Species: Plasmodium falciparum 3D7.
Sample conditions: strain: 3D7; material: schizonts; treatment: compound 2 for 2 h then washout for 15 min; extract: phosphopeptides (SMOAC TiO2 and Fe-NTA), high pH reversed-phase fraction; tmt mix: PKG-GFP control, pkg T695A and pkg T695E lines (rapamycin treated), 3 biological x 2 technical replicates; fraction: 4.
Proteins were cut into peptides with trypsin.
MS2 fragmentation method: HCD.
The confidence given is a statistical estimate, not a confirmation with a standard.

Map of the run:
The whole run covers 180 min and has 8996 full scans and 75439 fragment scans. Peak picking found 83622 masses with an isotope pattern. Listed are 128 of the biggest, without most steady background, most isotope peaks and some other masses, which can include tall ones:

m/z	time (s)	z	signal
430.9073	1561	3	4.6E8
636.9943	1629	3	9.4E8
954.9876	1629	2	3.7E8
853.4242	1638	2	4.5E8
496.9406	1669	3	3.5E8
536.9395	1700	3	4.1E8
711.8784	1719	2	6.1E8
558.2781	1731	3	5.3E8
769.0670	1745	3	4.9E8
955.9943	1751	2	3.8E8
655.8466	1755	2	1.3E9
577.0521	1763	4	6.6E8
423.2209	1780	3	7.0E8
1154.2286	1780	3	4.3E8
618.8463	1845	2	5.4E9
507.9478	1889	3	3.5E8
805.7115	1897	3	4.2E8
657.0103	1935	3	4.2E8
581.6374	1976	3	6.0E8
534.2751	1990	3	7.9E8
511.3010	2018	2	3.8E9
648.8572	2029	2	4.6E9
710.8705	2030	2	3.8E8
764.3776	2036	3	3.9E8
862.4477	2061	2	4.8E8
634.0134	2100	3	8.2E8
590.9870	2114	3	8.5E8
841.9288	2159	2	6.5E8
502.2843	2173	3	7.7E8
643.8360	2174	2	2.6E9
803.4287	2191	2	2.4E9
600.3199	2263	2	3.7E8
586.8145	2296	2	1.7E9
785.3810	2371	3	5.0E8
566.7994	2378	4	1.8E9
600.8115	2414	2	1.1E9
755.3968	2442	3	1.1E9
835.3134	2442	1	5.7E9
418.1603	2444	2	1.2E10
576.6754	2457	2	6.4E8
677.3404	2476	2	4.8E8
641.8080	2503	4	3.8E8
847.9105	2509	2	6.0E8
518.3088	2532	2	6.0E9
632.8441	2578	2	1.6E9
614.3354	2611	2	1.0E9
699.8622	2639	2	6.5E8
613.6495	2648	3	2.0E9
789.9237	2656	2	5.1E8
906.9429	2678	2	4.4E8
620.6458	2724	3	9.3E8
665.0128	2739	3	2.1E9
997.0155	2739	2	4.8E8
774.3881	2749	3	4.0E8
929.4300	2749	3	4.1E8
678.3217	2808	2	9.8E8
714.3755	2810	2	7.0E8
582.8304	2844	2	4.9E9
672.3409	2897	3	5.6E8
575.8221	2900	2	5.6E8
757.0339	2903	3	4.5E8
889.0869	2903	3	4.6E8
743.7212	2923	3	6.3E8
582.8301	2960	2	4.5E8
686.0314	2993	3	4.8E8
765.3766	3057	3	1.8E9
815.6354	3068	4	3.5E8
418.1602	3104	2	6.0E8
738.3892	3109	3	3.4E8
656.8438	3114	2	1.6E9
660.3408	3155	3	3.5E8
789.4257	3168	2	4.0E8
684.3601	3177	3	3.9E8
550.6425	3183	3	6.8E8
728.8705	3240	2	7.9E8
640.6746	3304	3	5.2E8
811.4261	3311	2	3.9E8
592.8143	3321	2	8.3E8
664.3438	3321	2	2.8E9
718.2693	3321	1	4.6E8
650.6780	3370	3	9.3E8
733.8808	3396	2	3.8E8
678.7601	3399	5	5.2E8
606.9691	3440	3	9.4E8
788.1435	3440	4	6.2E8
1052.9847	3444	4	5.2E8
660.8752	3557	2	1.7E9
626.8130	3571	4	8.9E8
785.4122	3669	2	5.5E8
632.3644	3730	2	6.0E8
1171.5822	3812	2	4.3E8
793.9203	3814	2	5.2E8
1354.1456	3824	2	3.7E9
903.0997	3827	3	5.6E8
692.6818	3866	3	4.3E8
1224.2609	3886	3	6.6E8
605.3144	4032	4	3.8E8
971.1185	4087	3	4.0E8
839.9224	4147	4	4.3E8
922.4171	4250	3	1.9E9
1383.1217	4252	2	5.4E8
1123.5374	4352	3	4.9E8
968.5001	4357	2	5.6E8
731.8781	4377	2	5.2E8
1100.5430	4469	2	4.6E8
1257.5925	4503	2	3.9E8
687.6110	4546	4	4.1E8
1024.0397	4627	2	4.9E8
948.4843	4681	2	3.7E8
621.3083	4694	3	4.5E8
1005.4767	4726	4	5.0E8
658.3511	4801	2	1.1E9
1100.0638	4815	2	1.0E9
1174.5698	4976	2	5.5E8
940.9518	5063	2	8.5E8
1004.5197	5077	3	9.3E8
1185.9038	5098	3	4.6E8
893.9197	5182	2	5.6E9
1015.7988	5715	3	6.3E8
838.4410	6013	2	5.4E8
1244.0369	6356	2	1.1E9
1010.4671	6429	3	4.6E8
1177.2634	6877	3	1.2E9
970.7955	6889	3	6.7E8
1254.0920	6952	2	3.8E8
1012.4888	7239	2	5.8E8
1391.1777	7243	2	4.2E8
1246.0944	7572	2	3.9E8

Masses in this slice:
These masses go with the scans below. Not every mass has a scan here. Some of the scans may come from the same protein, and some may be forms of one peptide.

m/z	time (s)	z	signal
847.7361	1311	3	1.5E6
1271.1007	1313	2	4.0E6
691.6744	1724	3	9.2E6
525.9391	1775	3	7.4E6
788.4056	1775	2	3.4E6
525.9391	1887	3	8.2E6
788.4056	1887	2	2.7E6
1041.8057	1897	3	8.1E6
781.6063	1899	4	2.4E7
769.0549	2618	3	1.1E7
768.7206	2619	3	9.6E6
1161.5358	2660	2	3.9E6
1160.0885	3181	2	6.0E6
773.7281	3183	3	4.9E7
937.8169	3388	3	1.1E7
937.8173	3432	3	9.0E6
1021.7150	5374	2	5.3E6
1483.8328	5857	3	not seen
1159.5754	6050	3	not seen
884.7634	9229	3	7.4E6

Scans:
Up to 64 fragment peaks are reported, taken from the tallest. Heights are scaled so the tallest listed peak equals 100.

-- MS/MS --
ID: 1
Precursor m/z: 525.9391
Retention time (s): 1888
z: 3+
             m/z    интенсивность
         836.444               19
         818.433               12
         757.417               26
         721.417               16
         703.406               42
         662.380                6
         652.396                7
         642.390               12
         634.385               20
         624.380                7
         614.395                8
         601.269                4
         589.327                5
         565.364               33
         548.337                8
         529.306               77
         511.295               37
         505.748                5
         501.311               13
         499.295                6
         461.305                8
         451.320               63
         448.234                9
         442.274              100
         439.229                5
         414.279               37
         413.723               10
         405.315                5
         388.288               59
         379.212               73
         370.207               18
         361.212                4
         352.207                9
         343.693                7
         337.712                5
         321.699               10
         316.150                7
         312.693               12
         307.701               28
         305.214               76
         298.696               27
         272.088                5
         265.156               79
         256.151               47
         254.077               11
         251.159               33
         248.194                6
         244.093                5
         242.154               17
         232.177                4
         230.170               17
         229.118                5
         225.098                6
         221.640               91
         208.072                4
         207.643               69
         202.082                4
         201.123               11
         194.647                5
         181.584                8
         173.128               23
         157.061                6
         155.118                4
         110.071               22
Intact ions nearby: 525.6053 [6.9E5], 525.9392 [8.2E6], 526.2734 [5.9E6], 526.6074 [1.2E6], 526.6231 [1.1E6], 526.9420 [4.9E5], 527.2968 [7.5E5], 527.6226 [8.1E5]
Marked peaks: 451.32 -> y1 +K[TMTpro]; 565.36 -> y2 +N; 652.40 -> y3 +S; 442.27 -> b1 +[TMTpro]-H; 221.64 -> b1++; 529.31 -> b2 +S; 265.16 -> b2++; 642.39 -> b3 +L; 321.70 -> b3++; 757.42 -> b4 +D; 379.21 -> b4++; 548.34 -> y2-NH3; 634.39 -> y3-H2O; 721.42 -> y4-H3PO4; 361.21 -> y4-H3PO4++; 836.44 -> y5-H3PO4; 511.30 -> b2-H2O; 256.15 -> b2-H2O++; 624.38 -> b3-H2O; 312.69 -> b3-H2O++; 370.21 -> b4-H2O++; 413.72 -> b5-H3PO4++; 414.28 -> a1; 501.31 -> a2; 614.40 -> a3; 173.13 -> internal-SL-CO; 201.12 -> internal-SL; 202.08 -> internal-SN; 229.12 -> internal-LD; 316.15 -> internal-SLD; 110.07 -> imm. H; 305.21 -> intact tag
Proposed peptides:
#1 [TMTpro]-HSLDS[Phospho]SNK[TMTpro] [0.90]
#2 [TMTpro]-HSLDSS[Phospho]NK[TMTpro] [0.10]
Source protein: Zinc finger protein, putative (PF3D7_1317400, A0A5K1K928)

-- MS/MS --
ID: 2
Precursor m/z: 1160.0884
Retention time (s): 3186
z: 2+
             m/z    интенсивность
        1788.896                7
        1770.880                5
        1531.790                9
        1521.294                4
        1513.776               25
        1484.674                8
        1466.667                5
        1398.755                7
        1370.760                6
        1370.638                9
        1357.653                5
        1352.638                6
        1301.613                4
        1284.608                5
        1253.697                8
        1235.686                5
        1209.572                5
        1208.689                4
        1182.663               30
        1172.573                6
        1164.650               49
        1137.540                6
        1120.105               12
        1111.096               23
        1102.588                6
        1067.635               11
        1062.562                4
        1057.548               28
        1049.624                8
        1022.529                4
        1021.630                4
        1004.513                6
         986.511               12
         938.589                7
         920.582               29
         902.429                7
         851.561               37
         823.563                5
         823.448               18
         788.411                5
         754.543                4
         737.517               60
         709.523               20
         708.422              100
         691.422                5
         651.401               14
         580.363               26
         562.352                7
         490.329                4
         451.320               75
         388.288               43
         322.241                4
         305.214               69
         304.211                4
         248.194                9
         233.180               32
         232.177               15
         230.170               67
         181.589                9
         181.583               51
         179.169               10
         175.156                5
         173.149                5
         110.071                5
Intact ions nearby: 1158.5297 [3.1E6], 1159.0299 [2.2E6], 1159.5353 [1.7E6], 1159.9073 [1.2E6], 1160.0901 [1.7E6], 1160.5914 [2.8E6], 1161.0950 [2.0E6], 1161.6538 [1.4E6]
Marked peaks: 451.32 -> y1 +K[TMTpro]; 580.36 -> y2 +E; 651.40 -> y3 +A; 708.42 -> y4 +G; 823.45 -> y5 +D; 986.51 -> y6 +Y; 1057.55 -> y7 +A; 1172.57 -> y8 +D; 1301.61 -> y9 +E; 737.52 -> b1 +[TMTpro]-K[TMTpro]; 851.56 -> b2 +N; 562.35 -> y2-H2O; 1370.64 -> y10-H3PO4; 1484.67 -> y11-H3PO4; 920.58 -> b3-H3PO4; 1049.62 -> b4-H3PO4; 1164.65 -> b5-H3PO4; 1235.69 -> b6-H3PO4; 1398.76 -> b7-H3PO4; 1513.78 -> b8-H3PO4; 1770.88 -> b11-H3PO4; 709.52 -> a1; 823.56 -> a2; 1111.10 -> precursor-H3PO4++; 305.21 -> intact tag
Proposed peptides:
#1 [TMTpro]-K[TMTpro]NS[Phospho]EDAYDGAEK[TMTpro] [0.99]
Source protein: Epoxide hydrolase 1 (PF3D7_0301300, Q9Y013)

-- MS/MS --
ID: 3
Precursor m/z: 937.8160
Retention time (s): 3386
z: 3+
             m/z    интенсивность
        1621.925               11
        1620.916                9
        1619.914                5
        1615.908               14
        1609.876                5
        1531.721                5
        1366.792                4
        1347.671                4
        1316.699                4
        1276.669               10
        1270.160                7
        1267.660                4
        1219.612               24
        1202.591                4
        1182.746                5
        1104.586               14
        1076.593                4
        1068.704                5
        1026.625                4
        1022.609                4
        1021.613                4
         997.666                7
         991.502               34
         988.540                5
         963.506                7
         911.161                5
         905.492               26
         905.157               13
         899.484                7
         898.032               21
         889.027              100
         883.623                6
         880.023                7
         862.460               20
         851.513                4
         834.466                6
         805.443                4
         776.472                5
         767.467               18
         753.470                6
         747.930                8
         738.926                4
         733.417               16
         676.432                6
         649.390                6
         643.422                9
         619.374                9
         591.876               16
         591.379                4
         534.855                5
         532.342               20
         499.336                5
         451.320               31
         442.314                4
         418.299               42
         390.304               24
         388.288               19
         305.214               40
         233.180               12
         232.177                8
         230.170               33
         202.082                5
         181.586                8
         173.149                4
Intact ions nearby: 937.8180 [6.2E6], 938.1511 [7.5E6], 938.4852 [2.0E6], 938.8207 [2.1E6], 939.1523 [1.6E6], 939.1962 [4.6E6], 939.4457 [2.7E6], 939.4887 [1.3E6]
Marked peaks: 451.32 -> y1 +K[TMTpro]; 883.62 -> y2 +K[TMTpro]; 442.31 -> y2++; 997.67 -> y3 +N; 499.34 -> y3++; 1068.70 -> y4 +A; 534.86 -> y4++; 1182.75 -> y5 +N; 591.88 -> y5++; 649.39 -> y6++ +D; 418.30 -> b1 +[TMTpro]-I; 532.34 -> b2 +N; 619.37 -> b3 +S; 733.42 -> b4 +N; 862.46 -> b5 +E; 991.50 -> b6 +E; 1104.59 -> b7 +I; 1219.61 -> b8 +D; 1347.67 -> b9 +Q; 1366.79 -> y7-H3PO4; 747.93 -> y8-H3PO4++; 1609.88 -> y9-H3PO4; 805.44 -> y9-H3PO4++; 1202.59 -> b8-NH3; 1531.72 -> b11-H3PO4; 390.30 -> a1; 591.38 -> a3; 834.47 -> a5; 963.51 -> a6; 1076.59 -> a7; 905.16 -> precursor-H3PO4+++; 202.08 -> internal-NS; 305.21 -> intact tag; 905.49 -> precursor-H3PO4+++ 13C
Proposed peptides:
#1 [TMTpro]-INSNEEIDQS[Phospho]DNANK[TMTpro]K[TMTpro] [0.99]
Source protein: Ribosome assembly protein 4, putative (PF3D7_1146000, Q8IHQ8)

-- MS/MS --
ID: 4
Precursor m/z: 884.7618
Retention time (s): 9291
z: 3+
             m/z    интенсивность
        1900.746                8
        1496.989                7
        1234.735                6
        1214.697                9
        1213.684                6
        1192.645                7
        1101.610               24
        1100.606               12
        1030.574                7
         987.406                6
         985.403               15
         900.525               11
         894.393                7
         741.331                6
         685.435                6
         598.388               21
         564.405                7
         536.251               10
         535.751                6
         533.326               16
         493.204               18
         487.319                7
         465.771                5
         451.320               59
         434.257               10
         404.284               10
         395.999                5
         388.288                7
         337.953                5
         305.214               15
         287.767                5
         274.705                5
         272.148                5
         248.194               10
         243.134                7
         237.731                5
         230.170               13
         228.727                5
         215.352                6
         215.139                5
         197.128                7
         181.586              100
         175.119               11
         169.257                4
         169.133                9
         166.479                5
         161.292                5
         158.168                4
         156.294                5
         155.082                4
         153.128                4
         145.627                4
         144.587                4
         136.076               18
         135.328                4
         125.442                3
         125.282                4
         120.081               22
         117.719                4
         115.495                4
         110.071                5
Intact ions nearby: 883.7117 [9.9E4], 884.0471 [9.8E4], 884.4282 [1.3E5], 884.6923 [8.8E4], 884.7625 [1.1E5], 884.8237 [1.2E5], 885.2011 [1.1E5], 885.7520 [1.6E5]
Marked peaks: no assignments
Proposed peptides: none found

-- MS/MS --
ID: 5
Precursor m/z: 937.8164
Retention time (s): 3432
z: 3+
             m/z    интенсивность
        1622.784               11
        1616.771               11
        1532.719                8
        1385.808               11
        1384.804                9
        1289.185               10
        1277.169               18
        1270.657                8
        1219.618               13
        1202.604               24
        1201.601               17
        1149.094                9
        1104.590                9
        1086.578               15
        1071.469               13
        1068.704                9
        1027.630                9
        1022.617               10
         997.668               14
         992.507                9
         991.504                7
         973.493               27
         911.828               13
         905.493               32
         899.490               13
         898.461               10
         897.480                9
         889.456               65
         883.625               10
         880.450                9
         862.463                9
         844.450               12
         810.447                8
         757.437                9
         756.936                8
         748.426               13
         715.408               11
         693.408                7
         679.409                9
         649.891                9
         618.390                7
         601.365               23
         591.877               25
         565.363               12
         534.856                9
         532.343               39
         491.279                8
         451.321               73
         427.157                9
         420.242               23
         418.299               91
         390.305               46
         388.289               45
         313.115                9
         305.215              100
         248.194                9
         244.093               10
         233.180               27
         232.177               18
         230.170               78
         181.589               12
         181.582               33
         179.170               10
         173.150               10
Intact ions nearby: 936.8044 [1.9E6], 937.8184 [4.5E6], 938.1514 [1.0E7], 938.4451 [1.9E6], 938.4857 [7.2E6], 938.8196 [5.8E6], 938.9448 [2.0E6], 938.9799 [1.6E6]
The same precursor as scan 3. A modification may sit on another residue here, which would move the fragments between the two sites. Recurring here: scan 3's b1, b2, y1, y2, y3, y4, y4++ and y5++.
Marked peaks: 451.32 -> y1 +K[TMTpro]; 883.63 -> y2 +K[TMTpro]; 997.67 -> y3 +N; 1068.70 -> y4 +A; 534.86 -> y4++; 591.88 -> y5++ +N; 1384.80 -> y7 +SD; 756.94 -> y8++ +Q; 418.30 -> b1 +[TMTpro]-I; 532.34 -> b2 +N; 1071.47 -> b6; 748.43 -> y8-NH3++; 601.37 -> b3-H3PO4; 715.41 -> b4-H3PO4; 844.45 -> b5-H3PO4; 973.49 -> b6-H3PO4; 1086.58 -> b7-H3PO4; 1201.60 -> b8-H3PO4; 390.31 -> a1; 618.39 -> internal-ANK[TMTpro]; 305.22 -> intact tag; 757.44 -> y8++ 13C; 1202.60 -> b8-H3PO4 13C; 1385.81 -> y7 13C
Proposed peptides:
#1 [TMTpro]-INS[Phospho]NEEIDQSDNANK[TMTpro]K[TMTpro] [0.99]
Source protein: Ribosome assembly protein 4, putative (PF3D7_1146000, Q8IHQ8)

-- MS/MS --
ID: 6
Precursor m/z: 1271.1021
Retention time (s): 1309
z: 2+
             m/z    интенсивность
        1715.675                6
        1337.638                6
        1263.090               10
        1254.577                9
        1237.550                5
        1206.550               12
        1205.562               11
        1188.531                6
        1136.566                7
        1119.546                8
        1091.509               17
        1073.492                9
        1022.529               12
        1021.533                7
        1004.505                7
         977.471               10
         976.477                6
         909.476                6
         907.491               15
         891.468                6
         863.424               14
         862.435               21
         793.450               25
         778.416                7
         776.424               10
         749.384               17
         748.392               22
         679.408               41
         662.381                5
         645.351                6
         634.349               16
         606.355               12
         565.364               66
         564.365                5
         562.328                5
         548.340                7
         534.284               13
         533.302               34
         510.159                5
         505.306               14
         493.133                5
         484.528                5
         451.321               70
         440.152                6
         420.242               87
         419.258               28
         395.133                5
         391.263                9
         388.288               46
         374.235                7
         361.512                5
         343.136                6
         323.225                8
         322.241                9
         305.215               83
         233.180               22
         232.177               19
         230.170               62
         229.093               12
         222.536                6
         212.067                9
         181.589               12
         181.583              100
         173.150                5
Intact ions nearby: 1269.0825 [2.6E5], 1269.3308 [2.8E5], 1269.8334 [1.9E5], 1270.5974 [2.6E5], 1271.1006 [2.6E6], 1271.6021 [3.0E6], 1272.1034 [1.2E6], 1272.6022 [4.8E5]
Marked peaks: 451.32 -> y1 +K[TMTpro]; 565.36 -> y2 +N; 679.41 -> y3 +N; 793.45 -> y4 +N; 907.49 -> y5 +N; 1021.53 -> y6 +N; 1136.57 -> y7 +N[Deamidated]; 1337.64 -> y9 +SN; 419.26 -> b1 +[TMTpro]-N; 533.30 -> b2 +N; 634.35 -> b3 +T; 748.39 -> b4 +N; 862.44 -> b5 +N; 976.48 -> b6 +N; 548.34 -> y2-NH3; 662.38 -> y3-NH3; 776.42 -> y4-NH3; 1004.51 -> y6-NH3; 1119.55 -> y7-NH3; 1073.49 -> b7-NH3; 391.26 -> a1; 505.31 -> a2; 606.36 -> a3; 343.14 -> internal-NNN; 305.22 -> intact tag
Proposed peptides:
#1 [TMTpro]-NNTNNNNNSNN[Deamidated]NNNNNK[TMTpro] [0.40]
#2 [TMTpro]-NNTNNNN[Deamidated]NSNNNNNNNK[TMTpro] [0.30]
#3 [TMTpro]-NNTNNNNNSNNN[Deamidated]NNNNK[TMTpro] [0.10]
#4 [TMTpro]-NNTNNN[Deamidated]NNSNNNNNNNK[TMTpro] [0.05]
Source protein: Translation initiation factor eIF2B subunit beta (PF3D7_1250600, Q8I4S8)

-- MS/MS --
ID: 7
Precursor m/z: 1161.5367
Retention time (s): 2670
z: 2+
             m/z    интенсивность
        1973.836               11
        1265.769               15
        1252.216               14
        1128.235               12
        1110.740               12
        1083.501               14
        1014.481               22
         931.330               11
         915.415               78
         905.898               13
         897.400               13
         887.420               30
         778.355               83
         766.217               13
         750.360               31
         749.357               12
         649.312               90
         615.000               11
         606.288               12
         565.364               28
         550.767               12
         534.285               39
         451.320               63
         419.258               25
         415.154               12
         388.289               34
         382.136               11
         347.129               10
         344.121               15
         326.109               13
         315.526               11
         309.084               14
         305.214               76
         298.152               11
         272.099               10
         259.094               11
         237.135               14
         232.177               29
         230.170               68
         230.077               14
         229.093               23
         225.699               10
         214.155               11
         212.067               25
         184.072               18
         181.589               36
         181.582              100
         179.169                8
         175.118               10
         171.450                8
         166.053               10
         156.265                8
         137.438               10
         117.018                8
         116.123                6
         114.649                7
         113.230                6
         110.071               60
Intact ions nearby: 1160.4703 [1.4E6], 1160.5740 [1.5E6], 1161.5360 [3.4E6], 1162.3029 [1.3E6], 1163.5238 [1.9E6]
Marked peaks: no assignments
Proposed peptides: no reliable match

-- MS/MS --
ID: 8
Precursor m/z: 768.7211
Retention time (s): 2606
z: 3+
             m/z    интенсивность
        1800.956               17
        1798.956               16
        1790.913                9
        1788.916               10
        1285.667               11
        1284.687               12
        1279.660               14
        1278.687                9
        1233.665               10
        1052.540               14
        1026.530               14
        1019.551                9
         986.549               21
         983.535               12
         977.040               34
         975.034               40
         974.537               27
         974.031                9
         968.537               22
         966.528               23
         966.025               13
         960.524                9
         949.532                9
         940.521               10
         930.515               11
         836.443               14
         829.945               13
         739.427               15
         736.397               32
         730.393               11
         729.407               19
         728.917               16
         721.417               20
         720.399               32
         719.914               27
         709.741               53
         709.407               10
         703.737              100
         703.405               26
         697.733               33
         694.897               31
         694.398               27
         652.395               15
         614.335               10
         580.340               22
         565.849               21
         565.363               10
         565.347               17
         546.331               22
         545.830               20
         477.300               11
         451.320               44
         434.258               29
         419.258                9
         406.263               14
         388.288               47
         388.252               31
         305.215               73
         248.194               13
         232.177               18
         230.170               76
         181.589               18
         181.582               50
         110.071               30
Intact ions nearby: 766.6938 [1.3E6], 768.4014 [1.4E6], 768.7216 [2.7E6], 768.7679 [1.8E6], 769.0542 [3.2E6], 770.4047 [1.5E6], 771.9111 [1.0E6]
Against scan 1, the neutral mass is about 728.35 Da heavier. Shared peaks include scan 1's y1, y2 and y3.
Marked peaks: 451.32 -> y1 +K[TMTpro]; 565.36 -> y2 +N; 652.40 -> y3 +S; 434.26 -> b1 +[TMTpro]-E; 477.30 -> b3++ +SK[TMTpro]; 545.83 -> b4++ +H; 721.42 -> y4-H3PO4; 836.44 -> y5-H3PO4; 949.53 -> y6-H3PO4; 580.34 -> b5-H3PO4++; 694.40 -> b7-H3PO4++; 406.26 -> a1; 110.07 -> imm. H; 305.22 -> intact tag; 546.33 -> b4++ 13C; 694.90 -> b7-H3PO4++ 13C
Proposed peptides:
#1 [TMTpro]-ESK[TMTpro]HS[Phospho]LDS[Phospho]SNK[TMTpro] [0.95]
Source protein: Zinc finger protein, putative (PF3D7_1317400, A0A5K1K928)

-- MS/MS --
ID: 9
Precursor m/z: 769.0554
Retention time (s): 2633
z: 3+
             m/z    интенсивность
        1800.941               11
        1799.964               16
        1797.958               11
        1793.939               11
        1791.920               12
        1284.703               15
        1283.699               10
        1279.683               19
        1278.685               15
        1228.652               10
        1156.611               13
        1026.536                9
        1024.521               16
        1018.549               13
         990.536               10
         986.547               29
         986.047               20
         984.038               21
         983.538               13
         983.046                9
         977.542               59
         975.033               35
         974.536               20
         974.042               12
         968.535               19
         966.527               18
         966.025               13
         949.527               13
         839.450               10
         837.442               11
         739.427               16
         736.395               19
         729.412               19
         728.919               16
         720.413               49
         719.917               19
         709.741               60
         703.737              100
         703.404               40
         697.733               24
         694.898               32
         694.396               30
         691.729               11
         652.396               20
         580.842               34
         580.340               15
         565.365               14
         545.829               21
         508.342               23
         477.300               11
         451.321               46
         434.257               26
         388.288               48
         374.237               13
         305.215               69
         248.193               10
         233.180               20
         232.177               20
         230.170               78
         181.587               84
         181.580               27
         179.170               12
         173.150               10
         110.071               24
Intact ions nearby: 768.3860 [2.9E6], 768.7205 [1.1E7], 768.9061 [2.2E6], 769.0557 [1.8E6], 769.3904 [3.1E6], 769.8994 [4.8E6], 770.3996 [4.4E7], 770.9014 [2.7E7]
Marked peaks: 451.32 -> y1 +K[TMTpro]; 565.37 -> y2 +N; 652.40 -> y3 +S; 434.26 -> b1 +[TMTpro]-E; 477.30 -> b3++ +SK[TMTpro]; 545.83 -> b4++ +H; 949.53 -> y6-H3PO4; 580.34 -> b5-H3PO4++; 694.40 -> b7-H3PO4++; 110.07 -> imm. H; 305.22 -> intact tag; 580.84 -> b5-H3PO4++ 13C; 694.90 -> b7-H3PO4++ 13C
Proposed peptides:
#1 [TMTpro]-ESK[TMTpro]HS[Phospho]LDS[Phospho]SNK[TMTpro] selected as M+1 [0.65]
Source protein: Zinc finger protein, putative (PF3D7_1317400, A0A5K1K928), if the peptide is right

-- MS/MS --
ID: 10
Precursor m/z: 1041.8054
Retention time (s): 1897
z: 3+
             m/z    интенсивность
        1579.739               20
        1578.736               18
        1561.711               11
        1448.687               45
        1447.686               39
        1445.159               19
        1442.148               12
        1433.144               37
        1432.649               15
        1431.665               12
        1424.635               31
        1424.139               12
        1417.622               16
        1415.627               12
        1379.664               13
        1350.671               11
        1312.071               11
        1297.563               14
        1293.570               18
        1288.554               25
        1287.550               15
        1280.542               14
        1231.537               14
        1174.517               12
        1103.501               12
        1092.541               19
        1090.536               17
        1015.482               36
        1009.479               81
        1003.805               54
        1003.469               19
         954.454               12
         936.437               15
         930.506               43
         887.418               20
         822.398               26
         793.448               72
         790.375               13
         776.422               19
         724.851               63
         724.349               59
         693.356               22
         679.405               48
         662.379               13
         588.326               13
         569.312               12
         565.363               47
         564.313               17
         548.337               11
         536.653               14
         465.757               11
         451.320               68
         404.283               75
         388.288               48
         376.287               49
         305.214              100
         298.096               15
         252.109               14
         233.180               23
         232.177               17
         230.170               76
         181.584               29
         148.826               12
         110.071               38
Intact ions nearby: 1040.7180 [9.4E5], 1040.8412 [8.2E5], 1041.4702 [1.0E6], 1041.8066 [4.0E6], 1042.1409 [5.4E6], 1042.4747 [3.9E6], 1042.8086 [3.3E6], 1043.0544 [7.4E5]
Marked peaks: 451.32 -> y1 +K[TMTpro]; 565.36 -> y2 +N; 679.41 -> y3 +N; 793.45 -> y4 +N; 930.51 -> y5 +H; 465.76 -> y5++; 1090.54 -> y6 +C[Carbamidomethyl]; 1578.74 -> y10; 1280.54 -> y18++; 404.28 -> b1 +[TMTpro]-V; 564.31 -> b2 +C[Carbamidomethyl]; 693.36 -> b3 +E; 822.40 -> b4 +E; 936.44 -> b5 +N; 1092.54 -> b6 +R; 548.34 -> y2-NH3; 662.38 -> y3-NH3; 776.42 -> y4-NH3; 1561.71 -> y10-NH3; 1447.69 -> b10-H3PO4; 724.35 -> b10-H3PO4++; 376.29 -> a1; 252.11 -> internal-HN; 298.10 -> internal-C[Carbamidomethyl]H; 110.07 -> imm. H; 305.21 -> intact tag; 724.85 -> b10-H3PO4++ 13C; 1448.69 -> b10-H3PO4 13C; 1579.74 -> y10 13C
Proposed peptides:
#1 [TMTpro]-VC[Carbamidomethyl]EENRGTQS[Phospho]PNNYC[Carbamidomethyl]HNNNK[TMTpro] [0.95]
Source protein: Translation initiation factor eIF2B subunit beta (PF3D7_1250600, Q8I4S8)

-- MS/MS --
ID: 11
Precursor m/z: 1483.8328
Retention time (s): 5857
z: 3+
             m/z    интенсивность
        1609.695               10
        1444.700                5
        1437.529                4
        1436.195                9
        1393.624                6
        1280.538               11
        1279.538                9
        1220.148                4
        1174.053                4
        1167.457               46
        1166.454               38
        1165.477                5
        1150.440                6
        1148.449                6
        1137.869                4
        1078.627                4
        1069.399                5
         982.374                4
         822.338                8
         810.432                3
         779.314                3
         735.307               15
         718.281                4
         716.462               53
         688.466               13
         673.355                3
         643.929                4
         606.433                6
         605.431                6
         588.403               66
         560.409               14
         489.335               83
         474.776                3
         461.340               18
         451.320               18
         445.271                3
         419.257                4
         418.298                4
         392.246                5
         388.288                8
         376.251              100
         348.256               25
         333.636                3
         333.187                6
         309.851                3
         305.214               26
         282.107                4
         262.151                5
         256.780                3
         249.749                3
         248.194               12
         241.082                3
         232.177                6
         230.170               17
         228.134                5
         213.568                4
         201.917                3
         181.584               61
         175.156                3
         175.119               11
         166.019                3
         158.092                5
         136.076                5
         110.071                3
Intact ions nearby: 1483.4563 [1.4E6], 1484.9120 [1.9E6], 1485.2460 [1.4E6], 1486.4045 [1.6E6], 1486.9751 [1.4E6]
Marked peaks: no assignments
Proposed peptides: not identified

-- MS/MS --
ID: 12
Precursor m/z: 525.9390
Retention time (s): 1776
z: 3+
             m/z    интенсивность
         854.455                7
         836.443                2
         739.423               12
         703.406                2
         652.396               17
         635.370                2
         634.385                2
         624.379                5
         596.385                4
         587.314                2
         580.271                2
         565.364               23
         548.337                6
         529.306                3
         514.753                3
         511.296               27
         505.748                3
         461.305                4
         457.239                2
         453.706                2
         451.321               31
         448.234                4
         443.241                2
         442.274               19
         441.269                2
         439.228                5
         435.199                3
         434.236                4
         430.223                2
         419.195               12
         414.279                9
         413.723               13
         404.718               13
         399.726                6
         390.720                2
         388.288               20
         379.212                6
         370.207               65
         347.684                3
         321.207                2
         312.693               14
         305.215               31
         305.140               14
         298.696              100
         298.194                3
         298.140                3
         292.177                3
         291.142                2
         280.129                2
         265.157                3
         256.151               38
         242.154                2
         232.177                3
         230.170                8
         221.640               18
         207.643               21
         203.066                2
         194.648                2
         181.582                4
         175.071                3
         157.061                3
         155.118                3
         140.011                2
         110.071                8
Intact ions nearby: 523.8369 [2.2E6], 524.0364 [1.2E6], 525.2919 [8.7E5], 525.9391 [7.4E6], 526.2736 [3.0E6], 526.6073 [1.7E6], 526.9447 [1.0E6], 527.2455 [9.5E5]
Same precursor as scan 1, but 2 min earlier. A modification may sit on another residue here, which would move the fragments between the two sites. Shared peaks include scan 1's b1, b1++, y1, y2 and y3.
Marked peaks: 451.32 -> y1 +K[TMTpro]; 565.36 -> y2 +N; 652.40 -> y3 +S; 739.42 -> y4 +S; 854.46 -> y5 +D; 442.27 -> b1 +[TMTpro]-H; 221.64 -> b1++; 305.14 -> b2++ +S[Phospho]; 419.20 -> b4++ +LD; 548.34 -> y2-NH3; 634.39 -> y3-H2O; 635.37 -> y3-NH3; 836.44 -> y5-H2O; 511.30 -> b2-H3PO4; 256.15 -> b2-H3PO4++; 624.38 -> b3-H3PO4; 312.69 -> b3-H3PO4++; 370.21 -> b4-H3PO4++; 413.72 -> b5-H3PO4++; 453.71 -> b5-H2O++; 457.24 -> b6-H3PO4++; 414.28 -> a1; 157.06 -> internal-SS-H2O; 175.07 -> internal-SS; 203.07 -> internal-DS; 110.07 -> imm. H; 305.22 -> intact tag
Proposed peptides:
#1 [TMTpro]-HS[Phospho]LDSSNK[TMTpro] [0.99]
Source protein: Zinc finger protein, putative (PF3D7_1317400, A0A5K1K928)

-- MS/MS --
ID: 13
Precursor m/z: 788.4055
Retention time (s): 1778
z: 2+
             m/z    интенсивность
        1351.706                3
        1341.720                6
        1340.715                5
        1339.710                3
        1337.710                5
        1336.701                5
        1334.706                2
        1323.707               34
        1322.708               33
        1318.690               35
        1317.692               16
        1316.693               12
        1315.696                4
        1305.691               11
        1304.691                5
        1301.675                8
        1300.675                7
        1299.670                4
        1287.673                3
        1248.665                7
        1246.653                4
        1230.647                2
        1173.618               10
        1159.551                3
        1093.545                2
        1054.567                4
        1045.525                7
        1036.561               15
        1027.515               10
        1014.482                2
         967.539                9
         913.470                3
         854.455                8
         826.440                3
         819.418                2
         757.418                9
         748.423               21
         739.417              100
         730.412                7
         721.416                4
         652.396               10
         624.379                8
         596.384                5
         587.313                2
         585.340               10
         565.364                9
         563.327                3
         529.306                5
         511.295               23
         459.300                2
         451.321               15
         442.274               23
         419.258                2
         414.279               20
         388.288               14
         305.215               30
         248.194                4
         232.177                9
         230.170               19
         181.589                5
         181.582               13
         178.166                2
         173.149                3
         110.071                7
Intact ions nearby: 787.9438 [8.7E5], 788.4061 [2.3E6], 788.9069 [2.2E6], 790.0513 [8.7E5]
Same neutral mass as scan 1, in a different charge state, but 2 min earlier. A modification may sit on another residue here, which would move the fragments between the two sites. Shared peaks include that scan's b1, y1, y2 and y3.
Marked peaks: 451.32 -> y1 +K[TMTpro]; 565.36 -> y2 +N; 652.40 -> y3 +S; 854.46 -> y5 +DS; 967.54 -> y6 +L; 442.27 -> b1 +[TMTpro]-H; 721.42 -> y4-H2O; 1036.56 -> y7-H3PO4; 511.30 -> b2-H3PO4; 624.38 -> b3-H3PO4; 826.44 -> b5-H3PO4; 913.47 -> b6-H3PO4; 1027.52 -> b7-H3PO4; 414.28 -> a1; 110.07 -> imm. H; 305.22 -> intact tag
Proposed peptides:
#1 [TMTpro]-HS[Phospho]LDSSNK[TMTpro] [0.90]
#2 [TMTpro]-HSLDS[Phospho]SNK[TMTpro] [0.10]
Source protein: Zinc finger protein, putative (PF3D7_1317400, A0A5K1K928)

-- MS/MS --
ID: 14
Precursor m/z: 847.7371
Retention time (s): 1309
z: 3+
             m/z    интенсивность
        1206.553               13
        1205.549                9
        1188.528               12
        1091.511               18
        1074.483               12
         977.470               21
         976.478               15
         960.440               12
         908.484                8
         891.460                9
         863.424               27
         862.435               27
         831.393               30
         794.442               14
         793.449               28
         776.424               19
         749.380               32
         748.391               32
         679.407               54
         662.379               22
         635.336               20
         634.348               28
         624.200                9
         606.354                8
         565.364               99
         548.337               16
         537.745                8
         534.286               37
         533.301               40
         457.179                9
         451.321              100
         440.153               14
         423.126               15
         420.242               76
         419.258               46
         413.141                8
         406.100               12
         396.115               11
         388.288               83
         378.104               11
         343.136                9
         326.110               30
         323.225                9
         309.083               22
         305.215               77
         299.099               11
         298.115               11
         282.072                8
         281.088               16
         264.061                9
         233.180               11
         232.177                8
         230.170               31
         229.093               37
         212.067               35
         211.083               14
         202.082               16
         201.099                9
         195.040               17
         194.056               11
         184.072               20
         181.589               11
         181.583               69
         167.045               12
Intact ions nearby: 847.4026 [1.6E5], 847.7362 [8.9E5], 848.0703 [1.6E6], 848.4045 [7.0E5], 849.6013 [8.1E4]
Marked peaks: 451.32 -> y1 +K[TMTpro]; 565.36 -> y2 +N; 679.41 -> y3 +N; 793.45 -> y4 +N; 419.26 -> b1 +[TMTpro]-N; 533.30 -> b2 +N; 634.35 -> b3 +T; 748.39 -> b4 +N; 862.44 -> b5 +N; 976.48 -> b6 +N; 1091.51 -> b7 +N[Deamidated]; 1205.55 -> b8 +N; 548.34 -> y2-NH3; 662.38 -> y3-NH3; 776.42 -> y4-NH3; 1074.48 -> b7-NH3; 1188.53 -> b8-NH3; 606.35 -> a3; 343.14 -> internal-NNN; 457.18 -> internal-NNNN; 305.22 -> intact tag; 1206.55 -> b8 13C
Proposed peptides:
#1 [TMTpro]-NNTNNNN[Deamidated]NSNNNNNNNK[TMTpro] [0.25]
#2 [TMTpro]-NNTNNN[Deamidated]NNSNNNNNNNK[TMTpro] [0.25]
#3 [TMTpro]-NNTNN[Deamidated]NNNSNNNNNNNK[TMTpro] [0.15]
#4 [TMTpro]-N[Deamidated]NTNNNNNSNNNNNNNK[TMTpro] [0.05]
Source protein: Translation initiation factor eIF2B subunit beta (PF3D7_1250600, Q8I4S8), if the peptide is right

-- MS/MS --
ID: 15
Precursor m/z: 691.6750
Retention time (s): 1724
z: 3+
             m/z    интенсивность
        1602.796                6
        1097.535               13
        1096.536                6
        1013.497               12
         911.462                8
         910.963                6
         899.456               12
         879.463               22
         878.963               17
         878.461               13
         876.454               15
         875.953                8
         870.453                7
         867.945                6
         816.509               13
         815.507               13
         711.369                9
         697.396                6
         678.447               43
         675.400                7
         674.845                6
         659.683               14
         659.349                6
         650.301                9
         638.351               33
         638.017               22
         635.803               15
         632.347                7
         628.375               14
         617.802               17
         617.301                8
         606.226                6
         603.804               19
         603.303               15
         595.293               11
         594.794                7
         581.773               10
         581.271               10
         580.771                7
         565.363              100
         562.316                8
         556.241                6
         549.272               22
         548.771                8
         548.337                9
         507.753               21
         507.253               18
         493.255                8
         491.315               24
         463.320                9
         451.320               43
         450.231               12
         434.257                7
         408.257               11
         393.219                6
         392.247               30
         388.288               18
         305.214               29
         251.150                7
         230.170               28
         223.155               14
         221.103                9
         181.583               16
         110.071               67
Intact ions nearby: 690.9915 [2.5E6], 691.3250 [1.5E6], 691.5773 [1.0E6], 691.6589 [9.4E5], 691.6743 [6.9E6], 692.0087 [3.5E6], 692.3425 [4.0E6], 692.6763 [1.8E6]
Marked peaks: 451.32 -> y1 +K[TMTpro]; 565.36 -> y2 +N; 678.45 -> y3 +I; 815.51 -> y4 +H; 408.26 -> y4++; 392.25 -> b1 +[TMTpro]-S; 491.32 -> b2 +V; 628.38 -> b3 +H; 556.24 -> b7++; 548.34 -> y2-NH3; 697.40 -> b4-H3PO4; 899.46 -> b6-H3PO4; 450.23 -> b6-H3PO4++; 1013.50 -> b7-H3PO4; 507.25 -> b7-H3PO4++; 580.77 -> b8-H3PO4++; 463.32 -> a2; 223.16 -> internal-HI-CO; 251.15 -> internal-HI; 110.07 -> imm. H; 305.21 -> intact tag; 507.75 -> b7-H3PO4++ 13C; 816.51 -> y4 13C
Proposed peptides:
#1 [TMTpro]-SVHS[Phospho]SDNM[Oxidation]HINK[TMTpro] [0.65]
#2 [TMTpro]-SVHSS[Phospho]DNM[Oxidation]HINK[TMTpro] [0.30]
Source protein: Pre-mRNA-splicing factor SYF1, putative (PF3D7_1235900, A0A144A2S8)

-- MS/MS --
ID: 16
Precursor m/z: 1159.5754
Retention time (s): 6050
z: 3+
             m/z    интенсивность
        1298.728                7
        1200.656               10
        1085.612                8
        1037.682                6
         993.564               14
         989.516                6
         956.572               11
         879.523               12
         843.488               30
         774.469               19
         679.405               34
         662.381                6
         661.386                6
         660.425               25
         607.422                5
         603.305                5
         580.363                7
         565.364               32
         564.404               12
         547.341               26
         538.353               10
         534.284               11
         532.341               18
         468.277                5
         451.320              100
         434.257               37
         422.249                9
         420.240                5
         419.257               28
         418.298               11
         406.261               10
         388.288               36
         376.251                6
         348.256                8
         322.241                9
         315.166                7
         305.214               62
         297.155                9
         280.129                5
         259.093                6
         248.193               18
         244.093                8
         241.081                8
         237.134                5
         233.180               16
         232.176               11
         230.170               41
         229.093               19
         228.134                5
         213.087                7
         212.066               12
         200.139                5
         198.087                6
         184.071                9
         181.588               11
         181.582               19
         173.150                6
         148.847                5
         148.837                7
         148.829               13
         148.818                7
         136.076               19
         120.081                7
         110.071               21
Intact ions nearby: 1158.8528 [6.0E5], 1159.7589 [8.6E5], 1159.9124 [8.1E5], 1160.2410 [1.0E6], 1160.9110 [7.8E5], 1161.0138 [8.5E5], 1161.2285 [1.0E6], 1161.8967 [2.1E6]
Marked peaks: 451.32 -> y1 +K[TMTpro]; 565.36 -> y2 +N; 679.41 -> y3 +N; 879.52 -> y5 +SI; 993.56 -> y6 +N; 434.26 -> b1 +[TMTpro]-E; 547.34 -> b2 +I; 660.43 -> b3 +I; 774.47 -> b4 +N; 662.38 -> y3-NH3; 843.49 -> b5-H3PO4; 956.57 -> b6-H3PO4; 1085.61 -> b7-H3PO4; 1298.73 -> b9-H3PO4; 406.26 -> a1; 297.16 -> internal-SNI-H2O; 315.17 -> internal-SNI; 305.21 -> intact tag
Proposed peptides:
#1 [TMTpro]-EIINS[Phospho]IENVSETNNNNSNINSINNK[TMTpro] [0.98]
Source protein: Uncharacterized protein (PF3D7_1369400, C0H5L6)

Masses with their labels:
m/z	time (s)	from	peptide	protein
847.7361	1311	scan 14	[TMTpro]-NNTNNNN[Deamidated]NSNNNNNNNK[TMTpro] (only a guess)	Translation initiation factor eIF2B subunit beta (Q8I4S8), if the peptide is right
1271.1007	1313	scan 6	[TMTpro]-NNTNNNNNSNN[Deamidated]NNNNNK[TMTpro] (site uncertain)	Translation initiation factor eIF2B subunit beta (Q8I4S8)
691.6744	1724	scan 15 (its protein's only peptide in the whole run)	[TMTpro]-SVHS[Phospho]SDNM[Oxidation]HINK[TMTpro] (site uncertain)	Pre-mRNA-splicing factor SYF1, putative (A0A144A2S8) (rests on one peptide)
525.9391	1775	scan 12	[TMTpro]-HS[Phospho]LDSSNK[TMTpro]	Zinc finger protein, putative (A0A5K1K928)
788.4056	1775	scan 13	[TMTpro]-HS[Phospho]LDSSNK[TMTpro] (site uncertain)	Zinc finger protein, putative (A0A5K1K928)
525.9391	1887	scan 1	[TMTpro]-HSLDS[Phospho]SNK[TMTpro] (site uncertain)	Zinc finger protein, putative (A0A5K1K928)
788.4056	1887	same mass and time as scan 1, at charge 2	[TMTpro]-HSLDS[Phospho]SNK[TMTpro] (site uncertain)	Zinc finger protein, putative (A0A5K1K928)
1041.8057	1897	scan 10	[TMTpro]-VC[Carbamidomethyl]EENRGTQS[Phospho]PNNYC[Carbamidomethyl]HNNNK[TMTpro]	Translation initiation factor eIF2B subunit beta (Q8I4S8)
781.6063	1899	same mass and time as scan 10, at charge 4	[TMTpro]-VC[Carbamidomethyl]EENRGTQS[Phospho]PNNYC[Carbamidomethyl]HNNNK[TMTpro]	Translation initiation factor eIF2B subunit beta (Q8I4S8)
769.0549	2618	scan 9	[TMTpro]-ESK[TMTpro]HS[Phospho]LDS[Phospho]SNK[TMTpro] selected as M+1 (uncertain)	Zinc finger protein, putative (A0A5K1K928), if the peptide is right
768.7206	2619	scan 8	[TMTpro]-ESK[TMTpro]HS[Phospho]LDS[Phospho]SNK[TMTpro]	Zinc finger protein, putative (A0A5K1K928)
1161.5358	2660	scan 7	not assigned	-
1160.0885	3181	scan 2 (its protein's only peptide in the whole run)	[TMTpro]-K[TMTpro]NS[Phospho]EDAYDGAEK[TMTpro]	Epoxide hydrolase 1 (Q9Y013) (rests on one peptide)
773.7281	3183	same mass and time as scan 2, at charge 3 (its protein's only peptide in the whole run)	[TMTpro]-K[TMTpro]NS[Phospho]EDAYDGAEK[TMTpro]	Epoxide hydrolase 1 (Q9Y013) (rests on one peptide)
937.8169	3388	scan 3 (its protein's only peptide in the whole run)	[TMTpro]-INSNEEIDQS[Phospho]DNANK[TMTpro]K[TMTpro]	Ribosome assembly protein 4, putative (Q8IHQ8) (rests on one peptide)
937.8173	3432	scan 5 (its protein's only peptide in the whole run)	[TMTpro]-INS[Phospho]NEEIDQSDNANK[TMTpro]K[TMTpro]	Ribosome assembly protein 4, putative (Q8IHQ8) (rests on one peptide)
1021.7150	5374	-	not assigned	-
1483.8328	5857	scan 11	not assigned	-
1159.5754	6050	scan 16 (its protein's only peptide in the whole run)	[TMTpro]-EIINS[Phospho]IENVSETNNNNSNINSINNK[TMTpro]	Uncharacterized protein (C0H5L6) (rests on one peptide)
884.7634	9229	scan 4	not assigned	-

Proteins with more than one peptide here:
- Scans 1, 8, 12 and 13: 2 peptides of Zinc finger protein, putative (PF3D7_1317400, A0A5K1K928). These scans cover residues 157-167 of its 205 residues. Scan 9 may belong here too.
- Scans 6 and 10: 2 peptides of Translation initiation factor eIF2B subunit beta (PF3D7_1250600, Q8I4S8). These scans cover residues 32-48 and 361-380 of its 679 residues. Scan 14 may belong here too.